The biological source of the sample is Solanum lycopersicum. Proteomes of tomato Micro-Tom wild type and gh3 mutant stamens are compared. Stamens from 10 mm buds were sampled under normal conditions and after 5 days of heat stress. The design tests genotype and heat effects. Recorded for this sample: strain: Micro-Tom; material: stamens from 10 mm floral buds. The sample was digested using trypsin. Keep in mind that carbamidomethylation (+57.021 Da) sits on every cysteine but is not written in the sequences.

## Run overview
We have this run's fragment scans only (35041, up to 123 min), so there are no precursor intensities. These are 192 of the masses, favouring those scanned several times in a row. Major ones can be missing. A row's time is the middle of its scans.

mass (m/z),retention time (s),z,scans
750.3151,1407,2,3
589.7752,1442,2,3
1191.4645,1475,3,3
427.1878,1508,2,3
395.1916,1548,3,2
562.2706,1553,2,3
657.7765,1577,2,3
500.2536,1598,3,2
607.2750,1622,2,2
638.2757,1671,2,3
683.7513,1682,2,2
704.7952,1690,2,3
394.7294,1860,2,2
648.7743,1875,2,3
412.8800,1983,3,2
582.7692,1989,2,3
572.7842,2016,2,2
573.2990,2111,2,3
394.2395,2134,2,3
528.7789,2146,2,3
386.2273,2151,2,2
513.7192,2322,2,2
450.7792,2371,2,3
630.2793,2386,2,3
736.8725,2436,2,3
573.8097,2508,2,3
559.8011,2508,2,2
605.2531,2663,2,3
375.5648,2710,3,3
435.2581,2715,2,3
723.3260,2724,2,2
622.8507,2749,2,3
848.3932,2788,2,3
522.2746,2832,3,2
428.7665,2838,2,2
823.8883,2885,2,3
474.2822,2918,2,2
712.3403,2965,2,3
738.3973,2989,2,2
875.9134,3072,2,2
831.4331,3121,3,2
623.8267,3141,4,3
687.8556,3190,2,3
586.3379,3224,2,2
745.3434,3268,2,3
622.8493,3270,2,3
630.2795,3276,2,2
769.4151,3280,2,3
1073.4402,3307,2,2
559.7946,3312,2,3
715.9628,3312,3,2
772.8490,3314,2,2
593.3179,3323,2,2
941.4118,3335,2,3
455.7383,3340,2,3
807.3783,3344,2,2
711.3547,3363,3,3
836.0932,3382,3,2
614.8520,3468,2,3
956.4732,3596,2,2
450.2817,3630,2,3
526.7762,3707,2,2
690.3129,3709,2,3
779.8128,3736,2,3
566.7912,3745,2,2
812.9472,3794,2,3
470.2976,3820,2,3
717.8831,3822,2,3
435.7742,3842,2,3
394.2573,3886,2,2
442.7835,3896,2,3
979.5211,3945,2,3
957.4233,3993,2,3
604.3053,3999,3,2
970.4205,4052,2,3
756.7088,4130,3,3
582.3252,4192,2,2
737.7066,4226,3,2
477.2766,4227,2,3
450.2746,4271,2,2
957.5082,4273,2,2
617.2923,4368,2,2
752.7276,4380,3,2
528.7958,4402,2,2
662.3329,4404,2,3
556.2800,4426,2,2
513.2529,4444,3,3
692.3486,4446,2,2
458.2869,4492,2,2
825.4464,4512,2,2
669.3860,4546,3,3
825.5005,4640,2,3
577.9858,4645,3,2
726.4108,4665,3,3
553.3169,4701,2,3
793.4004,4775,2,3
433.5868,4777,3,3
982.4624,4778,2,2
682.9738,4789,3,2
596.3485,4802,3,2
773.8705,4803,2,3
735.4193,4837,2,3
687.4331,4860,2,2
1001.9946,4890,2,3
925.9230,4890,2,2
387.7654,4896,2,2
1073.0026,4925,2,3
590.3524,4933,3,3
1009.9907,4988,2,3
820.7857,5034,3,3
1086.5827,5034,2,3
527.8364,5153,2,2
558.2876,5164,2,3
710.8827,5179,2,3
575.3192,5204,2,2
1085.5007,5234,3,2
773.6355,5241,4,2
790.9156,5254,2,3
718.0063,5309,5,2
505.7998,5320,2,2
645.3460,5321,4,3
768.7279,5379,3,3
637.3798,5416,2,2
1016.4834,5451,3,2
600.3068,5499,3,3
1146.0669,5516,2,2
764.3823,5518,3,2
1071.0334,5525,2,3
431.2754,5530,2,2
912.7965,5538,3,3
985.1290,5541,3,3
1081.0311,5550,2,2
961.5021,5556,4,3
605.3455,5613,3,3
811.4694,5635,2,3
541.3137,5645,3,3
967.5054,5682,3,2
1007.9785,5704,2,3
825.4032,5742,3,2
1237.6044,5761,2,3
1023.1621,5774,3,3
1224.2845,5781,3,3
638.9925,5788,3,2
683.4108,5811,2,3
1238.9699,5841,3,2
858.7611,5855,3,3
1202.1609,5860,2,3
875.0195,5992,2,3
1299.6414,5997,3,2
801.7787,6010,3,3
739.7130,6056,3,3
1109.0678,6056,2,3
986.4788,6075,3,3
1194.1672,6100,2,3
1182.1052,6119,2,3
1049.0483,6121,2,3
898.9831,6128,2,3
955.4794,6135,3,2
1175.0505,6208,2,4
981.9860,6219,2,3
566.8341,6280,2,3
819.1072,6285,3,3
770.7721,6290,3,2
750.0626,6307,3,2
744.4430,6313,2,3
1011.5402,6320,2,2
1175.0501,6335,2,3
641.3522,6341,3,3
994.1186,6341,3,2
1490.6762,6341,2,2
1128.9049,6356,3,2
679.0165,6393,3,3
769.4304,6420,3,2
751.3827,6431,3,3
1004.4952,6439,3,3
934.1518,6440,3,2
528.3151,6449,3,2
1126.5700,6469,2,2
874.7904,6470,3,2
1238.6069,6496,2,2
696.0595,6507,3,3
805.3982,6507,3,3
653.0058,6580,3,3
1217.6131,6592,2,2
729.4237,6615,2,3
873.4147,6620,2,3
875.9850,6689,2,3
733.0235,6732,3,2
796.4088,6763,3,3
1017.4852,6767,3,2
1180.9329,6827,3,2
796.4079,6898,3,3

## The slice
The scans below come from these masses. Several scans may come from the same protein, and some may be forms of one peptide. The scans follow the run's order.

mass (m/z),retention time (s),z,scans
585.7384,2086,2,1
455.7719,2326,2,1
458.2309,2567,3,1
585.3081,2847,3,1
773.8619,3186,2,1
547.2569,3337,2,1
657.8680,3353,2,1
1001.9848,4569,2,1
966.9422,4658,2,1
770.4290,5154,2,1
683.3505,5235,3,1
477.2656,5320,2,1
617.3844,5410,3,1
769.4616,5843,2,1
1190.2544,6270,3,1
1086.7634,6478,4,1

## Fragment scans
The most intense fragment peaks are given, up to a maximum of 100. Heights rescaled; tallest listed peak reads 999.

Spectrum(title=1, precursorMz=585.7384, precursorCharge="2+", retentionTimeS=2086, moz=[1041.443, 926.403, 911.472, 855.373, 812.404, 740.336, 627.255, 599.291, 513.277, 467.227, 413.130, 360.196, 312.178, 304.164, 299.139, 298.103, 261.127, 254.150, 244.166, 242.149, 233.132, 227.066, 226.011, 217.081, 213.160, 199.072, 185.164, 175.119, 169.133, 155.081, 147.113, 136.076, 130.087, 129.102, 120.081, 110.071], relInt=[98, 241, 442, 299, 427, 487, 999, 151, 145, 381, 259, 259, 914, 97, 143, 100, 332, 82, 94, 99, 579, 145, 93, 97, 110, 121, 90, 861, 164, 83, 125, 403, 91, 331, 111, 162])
ID: EDADICYER
How sure: high, 99%
Alternatives: none found
Protein: Aminotransferase class I/classII large domain-containing protein (LOC101249935, A0A3Q7HC56)
Fragment ions: 136.076 -> imm(Y); 175.119 -> y1+; 217.081 -> a2+; 227.066 -> b2-H2O+; 298.103 -> b3-H2O+; 304.164 -> y2+; 413.130 -> b4-H2O+; 467.227 -> y3+; 627.255 -> y4+; 740.336 -> y5+; 855.373 -> y6+; 926.403 -> y7+; 1041.443 -> y8+
Probable co-eluting peptide: M[Oxidation]LVNVTADHR, charge 2, m/z 586.30; its peaks: 261.127 -> b2+; 312.178 -> y2+; 360.196 -> b3+; 599.291 -> y5+; 812.404 -> y7+; 911.472 -> y8+

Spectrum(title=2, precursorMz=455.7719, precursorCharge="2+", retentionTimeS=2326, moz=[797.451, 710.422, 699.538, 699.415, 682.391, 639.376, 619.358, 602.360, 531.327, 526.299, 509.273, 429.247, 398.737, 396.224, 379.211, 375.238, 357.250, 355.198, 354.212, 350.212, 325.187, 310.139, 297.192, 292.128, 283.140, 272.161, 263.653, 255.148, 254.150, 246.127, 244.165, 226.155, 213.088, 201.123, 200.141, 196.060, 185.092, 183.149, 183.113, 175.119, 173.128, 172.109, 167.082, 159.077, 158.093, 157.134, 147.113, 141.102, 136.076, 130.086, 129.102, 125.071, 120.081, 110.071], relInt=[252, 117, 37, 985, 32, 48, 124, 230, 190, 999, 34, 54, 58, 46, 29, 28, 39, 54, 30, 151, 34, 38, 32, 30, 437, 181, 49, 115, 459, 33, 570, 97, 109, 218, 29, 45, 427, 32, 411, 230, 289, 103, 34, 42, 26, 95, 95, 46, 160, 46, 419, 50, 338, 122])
ID: ISALPGQPK
How sure: high, 99%
Alternatives: none found
Protein: Carboxypeptidase (A0A3Q7EST9)
Fragment ions: 129.102 -> y1-H2O+; 130.086 -> y1-NH3+; 147.113 -> y1+; 159.077 -> int(SA); 173.128 -> a2+; 183.113 -> b2-H2O+; 201.123 -> b2+; 226.155 -> y2-H2O+; 244.165 -> y2+; 254.150 -> b3-H2O+; 263.653 -> y5++; 272.161 -> b3+; 283.140 -> int(PGQ); 354.212 -> y3-H2O+; 355.198 -> y3-NH3+; 396.224 -> int(LPGQ); 429.247 -> y4+; 509.273 -> y5-NH3+; 526.299 -> y5+; 710.422 -> y7+; 797.451 -> y8+

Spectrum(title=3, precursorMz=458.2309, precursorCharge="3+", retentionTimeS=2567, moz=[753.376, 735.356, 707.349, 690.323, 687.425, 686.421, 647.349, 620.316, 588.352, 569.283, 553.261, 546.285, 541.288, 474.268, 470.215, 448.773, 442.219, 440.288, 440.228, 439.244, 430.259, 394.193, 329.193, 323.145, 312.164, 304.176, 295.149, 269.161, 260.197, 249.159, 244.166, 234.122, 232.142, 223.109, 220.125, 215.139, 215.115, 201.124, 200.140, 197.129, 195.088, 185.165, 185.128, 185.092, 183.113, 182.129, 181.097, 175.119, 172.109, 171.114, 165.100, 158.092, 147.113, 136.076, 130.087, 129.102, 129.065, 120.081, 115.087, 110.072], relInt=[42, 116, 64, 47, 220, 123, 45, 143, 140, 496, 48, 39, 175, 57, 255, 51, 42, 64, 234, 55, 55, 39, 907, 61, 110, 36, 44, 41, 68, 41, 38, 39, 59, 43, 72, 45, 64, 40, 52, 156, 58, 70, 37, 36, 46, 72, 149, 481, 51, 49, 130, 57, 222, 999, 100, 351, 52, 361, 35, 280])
ID: GAGHFVPSYQPGR
How sure: high, 99%
Alternatives: none found
Protein: Carboxypeptidase (A0A3Q7EST9)
Fragment ions: 110.072 -> imm(H); 120.081 -> imm(F); 129.065 -> b2+; 136.076 -> imm(Y); 158.092 -> a3+; 165.100 -> y3++; 175.119 -> y1+; 185.092 -> int(PS); 195.088 -> int(GH); 197.129 -> int(VP); 215.115 -> y2-NH3+; 232.142 -> y2+; 295.149 -> a4+; 312.164 -> y3-NH3+; 323.145 -> b4+; 329.193 -> y3+; 394.193 -> y7-NH3++; 439.244 -> y4-H2O+; 440.228 -> y4-NH3+; 442.219 -> a5+; 470.215 -> b5+; 541.288 -> a6+; 569.283 -> b6+; 620.316 -> y5+; 690.323 -> y6-NH3+; 707.349 -> y6+; 735.356 -> b8-H2O+; 753.376 -> b8+

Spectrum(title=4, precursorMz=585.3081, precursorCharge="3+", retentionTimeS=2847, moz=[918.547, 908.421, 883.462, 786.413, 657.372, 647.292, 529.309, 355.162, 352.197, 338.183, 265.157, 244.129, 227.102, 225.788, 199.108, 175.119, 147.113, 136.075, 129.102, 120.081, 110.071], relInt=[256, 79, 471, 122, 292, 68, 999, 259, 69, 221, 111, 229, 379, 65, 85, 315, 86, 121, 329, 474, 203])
ID: ENDKISALPEQPSAVR
How sure: fairly high, 90%
Alternatives: none found
Protein: Carboxypeptidase (A0A3Q7EST9)
Fragment ions: 175.119 -> y1+; 199.108 -> int(PE-CO); 227.102 -> int(PE); 244.129 -> int(DK); 265.157 -> y5++; 355.162 -> int(PEQ); 529.309 -> y5+; 657.372 -> y6+; 786.413 -> y7+; 883.462 -> y8+

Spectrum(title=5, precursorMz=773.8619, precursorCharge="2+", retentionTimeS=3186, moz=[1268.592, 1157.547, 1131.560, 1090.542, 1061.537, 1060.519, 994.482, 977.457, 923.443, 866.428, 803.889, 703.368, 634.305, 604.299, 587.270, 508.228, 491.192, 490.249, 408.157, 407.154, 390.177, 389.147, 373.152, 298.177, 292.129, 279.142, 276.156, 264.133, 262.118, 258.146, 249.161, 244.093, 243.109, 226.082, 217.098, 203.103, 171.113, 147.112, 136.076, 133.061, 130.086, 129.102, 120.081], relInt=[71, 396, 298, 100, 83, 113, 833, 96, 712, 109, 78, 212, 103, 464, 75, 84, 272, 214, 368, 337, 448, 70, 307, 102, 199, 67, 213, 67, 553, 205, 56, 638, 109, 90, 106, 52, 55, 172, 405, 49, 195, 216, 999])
ID: FNQYAGYVNVDEK
How sure: high, 99%
Alternatives: none found
Protein: Carboxypeptidase (A0A3Q7EST9)
Fragment ions: 120.081 -> imm(F); 129.102 -> y1-H2O+; 130.086 -> y1-NH3+; 136.076 -> imm(Y); 147.112 -> y1+; 243.109 -> int(NQ); 258.146 -> y2-H2O+; 262.118 -> b2+; 264.133 -> int(QY-CO); 276.156 -> y2+; 292.129 -> int(QY); 373.152 -> b3-NH3+; 390.177 -> b3+; 490.249 -> y4+; 587.270 -> y5-NH3+; 604.299 -> y5+; 634.305 -> y11-H2O++; 703.368 -> y6+; 866.428 -> y7+; 923.443 -> y8+; 977.457 -> y9-NH3+; 994.482 -> y9+; 1157.547 -> y10+; 1268.592 -> y11-NH3+

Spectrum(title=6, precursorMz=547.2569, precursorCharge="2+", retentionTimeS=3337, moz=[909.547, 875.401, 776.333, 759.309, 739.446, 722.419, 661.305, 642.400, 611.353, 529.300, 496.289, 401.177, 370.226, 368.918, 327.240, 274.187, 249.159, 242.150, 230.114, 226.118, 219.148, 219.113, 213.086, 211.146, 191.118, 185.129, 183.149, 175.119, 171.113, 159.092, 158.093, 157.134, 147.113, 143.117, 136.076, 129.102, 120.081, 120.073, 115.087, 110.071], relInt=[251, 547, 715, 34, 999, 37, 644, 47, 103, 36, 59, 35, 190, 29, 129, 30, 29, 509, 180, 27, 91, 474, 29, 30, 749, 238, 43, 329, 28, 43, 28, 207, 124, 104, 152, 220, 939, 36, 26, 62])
ID: AFVDGWNER
How sure: high, 99%
Alternatives: none found
Protein: Uncharacterized protein (LOC101266515, A0A3Q7GLQ7)
Fragment ions: 120.081 -> imm(F); 158.093 -> y1-NH3+; 159.092 -> imm(W); 175.119 -> y1+; 191.118 -> a2+; 219.113 -> b2+; 401.177 -> y3-NH3+; 661.305 -> y5+; 759.309 -> y6-NH3+; 776.333 -> y6+; 875.401 -> y7+

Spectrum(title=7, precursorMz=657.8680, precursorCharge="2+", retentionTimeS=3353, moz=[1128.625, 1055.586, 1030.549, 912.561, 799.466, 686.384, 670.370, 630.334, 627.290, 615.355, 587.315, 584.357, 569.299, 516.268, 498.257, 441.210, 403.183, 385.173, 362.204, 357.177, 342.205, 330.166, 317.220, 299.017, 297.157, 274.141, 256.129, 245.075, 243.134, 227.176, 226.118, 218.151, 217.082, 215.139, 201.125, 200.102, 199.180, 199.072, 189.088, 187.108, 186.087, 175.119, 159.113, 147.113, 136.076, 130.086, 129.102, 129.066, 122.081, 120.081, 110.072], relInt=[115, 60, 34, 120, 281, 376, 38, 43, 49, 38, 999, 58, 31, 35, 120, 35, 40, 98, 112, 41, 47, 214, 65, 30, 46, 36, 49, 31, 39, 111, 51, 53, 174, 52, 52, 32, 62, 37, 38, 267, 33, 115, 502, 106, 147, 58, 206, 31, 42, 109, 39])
ID: SVSELIVPQAGSK
How sure: high, 99%
Alternatives: none found
Protein: Carboxypeptidase (A0A3Q7EST9)
Fragment ions: 129.066 -> int(AG); 129.102 -> y1-H2O+; 130.086 -> y1-NH3+; 147.113 -> y1+; 159.113 -> a2+; 187.108 -> b2+; 189.088 -> int(SE-CO); 199.072 -> int(SE-H2O); 199.180 -> int(LI-CO); 200.102 -> int(QA); 215.139 -> int(EL-CO); 217.082 -> int(SE); 226.118 -> int(PQ); 227.176 -> int(LI); 243.134 -> int(EL); 256.129 -> b3-H2O+; 274.141 -> b3+; 297.157 -> int(PQA); 330.166 -> int(SEL); 362.204 -> y4+; 385.173 -> b4-H2O+; 403.183 -> b4+; 441.210 -> int(PQAGS); 498.257 -> b5-H2O+; 516.268 -> b5+; 569.299 -> y6-H2O+; 587.315 -> y6+; 686.384 -> y7+; 799.466 -> y8+; 1128.625 -> y11+

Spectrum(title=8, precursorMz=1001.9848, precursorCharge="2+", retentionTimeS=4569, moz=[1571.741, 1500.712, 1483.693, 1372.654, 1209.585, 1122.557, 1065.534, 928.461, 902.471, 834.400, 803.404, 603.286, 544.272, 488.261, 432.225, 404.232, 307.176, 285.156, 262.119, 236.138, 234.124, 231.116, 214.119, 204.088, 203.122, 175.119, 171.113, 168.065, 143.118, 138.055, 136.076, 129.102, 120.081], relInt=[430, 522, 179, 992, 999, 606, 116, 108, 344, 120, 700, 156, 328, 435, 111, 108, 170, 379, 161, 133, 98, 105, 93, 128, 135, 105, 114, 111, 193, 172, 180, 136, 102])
ID: GINFAQYSGYVTVDANAGR
How sure: high, 99%
Alternatives: none found
Protein: Carboxypeptidase (A0A3Q7EST9)
Fragment ions: 120.081 -> imm(F); 136.076 -> imm(Y); 143.118 -> a2+; 171.113 -> b2+; 175.119 -> y1+; 234.124 -> int(NF-CO); 262.119 -> int(NF); 285.156 -> b3+; 404.232 -> a4+; 432.225 -> b4+; 488.261 -> y5+; 603.286 -> y6+; 803.404 -> y8+; 902.471 -> y9+; 1065.534 -> y10+; 1122.557 -> y11+; 1209.585 -> y12+; 1372.654 -> y13+; 1483.693 -> y14-NH3+; 1500.712 -> y14+; 1571.741 -> y15+

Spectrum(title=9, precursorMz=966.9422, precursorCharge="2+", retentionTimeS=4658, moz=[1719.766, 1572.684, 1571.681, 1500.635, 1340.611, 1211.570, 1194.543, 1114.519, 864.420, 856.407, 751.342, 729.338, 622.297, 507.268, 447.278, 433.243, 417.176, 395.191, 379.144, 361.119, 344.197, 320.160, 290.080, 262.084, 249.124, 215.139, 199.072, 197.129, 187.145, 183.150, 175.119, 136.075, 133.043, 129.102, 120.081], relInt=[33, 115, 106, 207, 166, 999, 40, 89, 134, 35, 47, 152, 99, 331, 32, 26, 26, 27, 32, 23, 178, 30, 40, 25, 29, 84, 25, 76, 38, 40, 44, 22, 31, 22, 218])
ID: ITFACEPSYLEDGFQR
How sure: high, 99%
Alternatives: none found
Protein: Aminotransferase class I/classII large domain-containing protein (LOC101249935, A0A3Q7HC56)
Fragment ions: 120.081 -> imm(F); 133.043 -> imm(C(cam)); 136.075 -> imm(Y); 175.119 -> y1+; 187.145 -> a2+; 197.129 -> b2-H2O+; 215.139 -> b2+; 249.124 -> int(TF); 262.084 -> int(CE-CO); 290.080 -> int(CE); 320.160 -> int(TFA); 344.197 -> b3-H2O+; 361.119 -> int(ACE); 379.144 -> int(FAC); 433.243 -> b4+; 507.268 -> y4+; 622.297 -> y5+; 751.342 -> y6+; 864.420 -> y7+; 1114.519 -> y9+; 1194.543 -> y10-NH3+; 1211.570 -> y10+; 1340.611 -> y11+; 1500.635 -> y12+; 1571.681 -> y13+; 1572.684 -> y13+ M+1

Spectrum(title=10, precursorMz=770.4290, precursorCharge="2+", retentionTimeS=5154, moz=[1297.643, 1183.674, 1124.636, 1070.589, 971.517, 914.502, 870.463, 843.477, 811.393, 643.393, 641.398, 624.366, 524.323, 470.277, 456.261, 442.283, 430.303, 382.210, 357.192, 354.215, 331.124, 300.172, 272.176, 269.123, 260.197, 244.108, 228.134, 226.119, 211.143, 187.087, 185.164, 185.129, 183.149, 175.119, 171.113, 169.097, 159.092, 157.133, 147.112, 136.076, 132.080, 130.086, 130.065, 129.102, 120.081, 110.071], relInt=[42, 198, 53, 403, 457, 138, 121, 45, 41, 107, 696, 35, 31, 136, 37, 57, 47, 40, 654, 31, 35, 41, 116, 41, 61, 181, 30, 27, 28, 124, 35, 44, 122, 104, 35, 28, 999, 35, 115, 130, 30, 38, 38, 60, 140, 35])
ID: LGWLVTNDPNGILK
How sure: high, 99%
Alternatives: none found
Protein: Aminotransferase class I/classII large domain-containing protein (LOC101249935, A0A3Q7HC56)
Fragment ions: 129.102 -> y1-H2O+; 130.086 -> y1-NH3+; 147.112 -> y1+; 159.092 -> imm(W); 171.113 -> b2+; 244.108 -> int(GW); 260.197 -> y2+; 269.123 -> int(PNG); 272.176 -> int(WL-CO); 300.172 -> int(WL); 331.124 -> int(TND); 357.192 -> b3+; 382.210 -> int(PNGI); 430.303 -> y4+; 442.283 -> a4+; 456.261 -> int(GWLV); 470.277 -> b4+; 624.366 -> y6-NH3+; 641.398 -> y6+; 870.463 -> y8+; 971.517 -> y9+; 1070.589 -> y10+; 1183.674 -> y11+

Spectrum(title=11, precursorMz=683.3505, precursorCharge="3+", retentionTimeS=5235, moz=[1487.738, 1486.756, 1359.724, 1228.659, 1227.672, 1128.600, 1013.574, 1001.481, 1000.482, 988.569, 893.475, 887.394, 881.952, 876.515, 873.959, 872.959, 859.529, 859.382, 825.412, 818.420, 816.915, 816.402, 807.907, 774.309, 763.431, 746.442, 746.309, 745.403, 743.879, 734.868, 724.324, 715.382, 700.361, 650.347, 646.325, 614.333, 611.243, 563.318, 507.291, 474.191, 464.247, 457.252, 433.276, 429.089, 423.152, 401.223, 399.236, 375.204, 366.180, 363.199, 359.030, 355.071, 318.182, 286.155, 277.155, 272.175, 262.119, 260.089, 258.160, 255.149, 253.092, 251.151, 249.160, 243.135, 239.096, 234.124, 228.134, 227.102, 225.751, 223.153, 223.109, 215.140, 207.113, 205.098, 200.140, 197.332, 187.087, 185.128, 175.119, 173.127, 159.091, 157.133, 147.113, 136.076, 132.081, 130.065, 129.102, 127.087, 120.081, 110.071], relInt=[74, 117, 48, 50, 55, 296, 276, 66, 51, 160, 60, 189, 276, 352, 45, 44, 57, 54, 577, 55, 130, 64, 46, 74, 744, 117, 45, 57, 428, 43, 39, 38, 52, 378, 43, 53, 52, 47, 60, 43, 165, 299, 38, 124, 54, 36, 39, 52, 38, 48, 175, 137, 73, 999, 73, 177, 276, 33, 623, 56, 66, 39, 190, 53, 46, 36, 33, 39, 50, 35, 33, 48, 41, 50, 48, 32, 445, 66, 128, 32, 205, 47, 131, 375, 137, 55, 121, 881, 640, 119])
ID: VWIYSGDVDHILSVTTSR
How sure: high, 99%
Alternatives: none found
Protein: Carboxypeptidase (A0A3Q7EST9)
Fragment ions: 110.071 -> imm(H); 136.076 -> imm(Y); 159.091 -> imm(W); 175.119 -> y1+; 223.153 -> int(HI-CO); 249.160 -> int(IY-CO); 251.151 -> int(HI); 253.092 -> int(DH); 258.160 -> a2+; 260.089 -> int(SGD); 277.155 -> int(IY); 286.155 -> b2+; 363.199 -> y3+; 366.180 -> int(DHI); 399.236 -> b3+; 423.152 -> int(YSGD); 464.247 -> y4+; 507.291 -> y9++; 563.318 -> y5+; 614.333 -> y11++; 650.347 -> y6+; 700.361 -> y13++; 734.868 -> y14-H2O++; 743.879 -> y14++; 763.431 -> y7+; 816.402 -> y15-H2O++; 825.412 -> y15++; 876.515 -> y8+; 881.952 -> y16++; 1013.574 -> y9+; 1128.600 -> y10+; 1227.672 -> y11+; 1486.756 -> y14+

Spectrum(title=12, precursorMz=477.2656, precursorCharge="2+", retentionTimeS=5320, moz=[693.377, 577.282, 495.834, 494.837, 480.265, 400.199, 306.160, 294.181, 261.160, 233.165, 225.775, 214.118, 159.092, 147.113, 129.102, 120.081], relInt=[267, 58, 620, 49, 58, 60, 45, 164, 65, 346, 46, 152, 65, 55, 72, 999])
ID: FLVNWFK
How sure: high, 98%
Alternatives: none found
Protein: Carboxypeptidase (A0A3Q7EST9)
Fragment ions: 120.081 -> imm(F); 129.102 -> y1-H2O+; 147.113 -> y1+; 159.092 -> imm(W); 214.118 -> int(VN); 233.165 -> a2+; 261.160 -> b2+; 294.181 -> y2+; 400.199 -> int(VNW); 480.265 -> y3+; 577.282 -> y4-NH3+; 693.377 -> y5+

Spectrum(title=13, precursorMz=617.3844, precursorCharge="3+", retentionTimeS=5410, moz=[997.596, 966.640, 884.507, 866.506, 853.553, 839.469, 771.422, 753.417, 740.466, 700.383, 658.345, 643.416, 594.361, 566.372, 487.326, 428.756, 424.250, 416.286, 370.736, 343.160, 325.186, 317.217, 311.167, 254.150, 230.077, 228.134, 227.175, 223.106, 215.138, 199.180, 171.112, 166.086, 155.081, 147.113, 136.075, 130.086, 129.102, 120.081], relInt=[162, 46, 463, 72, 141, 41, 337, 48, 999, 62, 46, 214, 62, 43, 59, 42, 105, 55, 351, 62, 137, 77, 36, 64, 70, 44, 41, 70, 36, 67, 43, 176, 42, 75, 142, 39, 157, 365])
ID: LAKEESLIILPGVAVGLK
How sure: high, 99%
Alternatives: none found
Protein: Aminotransferase class I/classII large domain-containing protein (LOC101249935, A0A3Q7HC56)
Fragment ions: 129.102 -> y1-H2O+; 130.086 -> y1-NH3+; 147.113 -> y1+; 155.081 -> int(PG); 171.112 -> int(VA); 199.180 -> int(LI-CO); 227.175 -> int(LI); 228.134 -> int(GVA); 254.150 -> int(PGV); 317.217 -> y3+; 325.186 -> int(PGVA); 370.736 -> y8++; 416.286 -> y4+; 424.250 -> b4-H2O+; 487.326 -> y5+; 643.416 -> y7+; 658.345 -> b6+; 740.466 -> y8+; 753.417 -> b7-H2O+; 771.422 -> b7+; 853.553 -> y9+; 866.506 -> b8-H2O+; 884.507 -> b8+; 966.640 -> y10+; 997.596 -> b9+

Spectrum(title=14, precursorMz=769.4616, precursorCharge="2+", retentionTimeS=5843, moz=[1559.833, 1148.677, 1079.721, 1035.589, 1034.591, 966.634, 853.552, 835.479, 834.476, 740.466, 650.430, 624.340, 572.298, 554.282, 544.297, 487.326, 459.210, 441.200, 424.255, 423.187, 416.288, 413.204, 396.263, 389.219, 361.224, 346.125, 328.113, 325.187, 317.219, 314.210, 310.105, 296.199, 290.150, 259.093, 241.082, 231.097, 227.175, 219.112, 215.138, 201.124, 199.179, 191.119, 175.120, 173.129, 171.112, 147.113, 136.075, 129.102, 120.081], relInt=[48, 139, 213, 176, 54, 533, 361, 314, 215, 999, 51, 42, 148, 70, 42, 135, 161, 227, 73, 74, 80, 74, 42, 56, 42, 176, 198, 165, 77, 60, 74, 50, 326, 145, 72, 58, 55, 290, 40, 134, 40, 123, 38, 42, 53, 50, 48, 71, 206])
Relative to scan 13, the neutral mass is about 312.22 Da lighter. Shared peaks include scan 13's y1+, y3+, y4+, y5+, y8+, y9+ and y10+. Shifted by that mass: scan 13's b6+ to 346.125 (b3+ here), b7+ to 459.210 (b4+ here), b8+ to 572.298 (b5+ here).
ID: EESLIILPGVAVGLK
How sure: high, 99%
Alternatives: none found
Protein: Aminotransferase class I/classII large domain-containing protein (LOC101249935, A0A3Q7HC56)
Fragment ions: 129.102 -> y1-H2O+; 147.113 -> y1+; 171.112 -> int(VA); 173.129 -> int(SL-CO); 199.179 -> int(LI-CO); 201.124 -> int(SL); 227.175 -> int(LI); 231.097 -> a2+; 241.082 -> b2-H2O+; 259.093 -> b2+; 296.199 -> int(SLI-H2O); 314.210 -> int(SLI); 317.219 -> y3+; 325.187 -> int(PGVA); 328.113 -> b3-H2O+; 346.125 -> b3+; 416.288 -> y4+; 424.255 -> int(PGVAV); 441.200 -> b4-H2O+; 459.210 -> b4+; 487.326 -> y5+; 544.297 -> a5+; 554.282 -> b5-H2O+; 572.298 -> b5+; 740.466 -> y8+; 853.552 -> y9+; 966.634 -> y10+; 1079.721 -> y11+

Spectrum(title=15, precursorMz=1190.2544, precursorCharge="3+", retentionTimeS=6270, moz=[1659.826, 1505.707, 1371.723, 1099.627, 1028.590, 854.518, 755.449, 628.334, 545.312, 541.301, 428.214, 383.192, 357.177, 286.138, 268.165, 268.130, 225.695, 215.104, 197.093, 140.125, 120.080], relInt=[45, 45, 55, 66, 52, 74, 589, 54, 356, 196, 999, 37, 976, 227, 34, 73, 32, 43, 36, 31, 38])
ID: unassigned

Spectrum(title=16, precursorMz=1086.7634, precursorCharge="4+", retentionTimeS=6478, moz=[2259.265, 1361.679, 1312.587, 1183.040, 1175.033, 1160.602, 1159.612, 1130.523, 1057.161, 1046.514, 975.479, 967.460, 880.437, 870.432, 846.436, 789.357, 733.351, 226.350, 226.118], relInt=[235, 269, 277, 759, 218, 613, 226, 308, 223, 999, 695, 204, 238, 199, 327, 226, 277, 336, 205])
ID: CCVDPADTRPTIPLGHGDPSAFPCFLTTTIAEDAISDAVR
How sure: low, 60%
Alternatives: none found
Protein: Aminotransferase class I/classII large domain-containing protein (LOC101249935, A0A3Q7HC56), if the peptide is right
Fragment ions: 846.436 -> y8+; 975.479 -> y9+; 1046.514 -> y10+; 1159.612 -> y11+; 1183.040 -> b22++; 1361.679 -> y13+

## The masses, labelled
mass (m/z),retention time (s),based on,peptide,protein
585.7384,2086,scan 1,EDADICYER,Aminotransferase class I/classII large domain-containing protein (A0A3Q7HC56)
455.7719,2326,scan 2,ISALPGQPK,Carboxypeptidase (A0A3Q7EST9)
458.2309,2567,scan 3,GAGHFVPSYQPGR,Carboxypeptidase (A0A3Q7EST9)
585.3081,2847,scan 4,ENDKISALPEQPSAVR,Carboxypeptidase (A0A3Q7EST9)
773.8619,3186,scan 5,FNQYAGYVNVDEK,Carboxypeptidase (A0A3Q7EST9)
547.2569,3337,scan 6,AFVDGWNER,Uncharacterized protein (A0A3Q7GLQ7)
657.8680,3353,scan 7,SVSELIVPQAGSK,Carboxypeptidase (A0A3Q7EST9)
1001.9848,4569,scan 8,GINFAQYSGYVTVDANAGR,Carboxypeptidase (A0A3Q7EST9)
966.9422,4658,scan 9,ITFACEPSYLEDGFQR,Aminotransferase class I/classII large domain-containing protein (A0A3Q7HC56)
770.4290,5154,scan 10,LGWLVTNDPNGILK,Aminotransferase class I/classII large domain-containing protein (A0A3Q7HC56)
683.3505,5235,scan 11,VWIYSGDVDHILSVTTSR,Carboxypeptidase (A0A3Q7EST9)
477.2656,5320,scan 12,FLVNWFK,Carboxypeptidase (A0A3Q7EST9)
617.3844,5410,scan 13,LAKEESLIILPGVAVGLK,Aminotransferase class I/classII large domain-containing protein (A0A3Q7HC56)
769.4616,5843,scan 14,EESLIILPGVAVGLK,Aminotransferase class I/classII large domain-containing protein (A0A3Q7HC56)
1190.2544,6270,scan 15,not assigned,-
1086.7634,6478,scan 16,CCVDPADTRPTIPLGHGDPSAFPCFLTTTIAEDAISDAVR (uncertain),"Aminotransferase class I/classII large domain-containing protein (A0A3Q7HC56), if the peptide is right"

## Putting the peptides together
- Scans 1, 9, 10, 13 and 14: 5 peptides of Aminotransferase class I/classII large domain-containing protein (LOC101249935, A0A3Q7HC56). These scans cover residues 264-277, 324-332, 373-390 and 395-410 of its 422 residues. Scan 16 may belong here too.
- Scans 2, 3, 4, 5, 7, 8, 11 and 12: 8 peptides of Carboxypeptidase (A0A3Q7EST9). These scans cover residues 103-115, 207-213, 890-902, 1426-1453, 1780-1797 and 2388-2416 of its 2814 residues.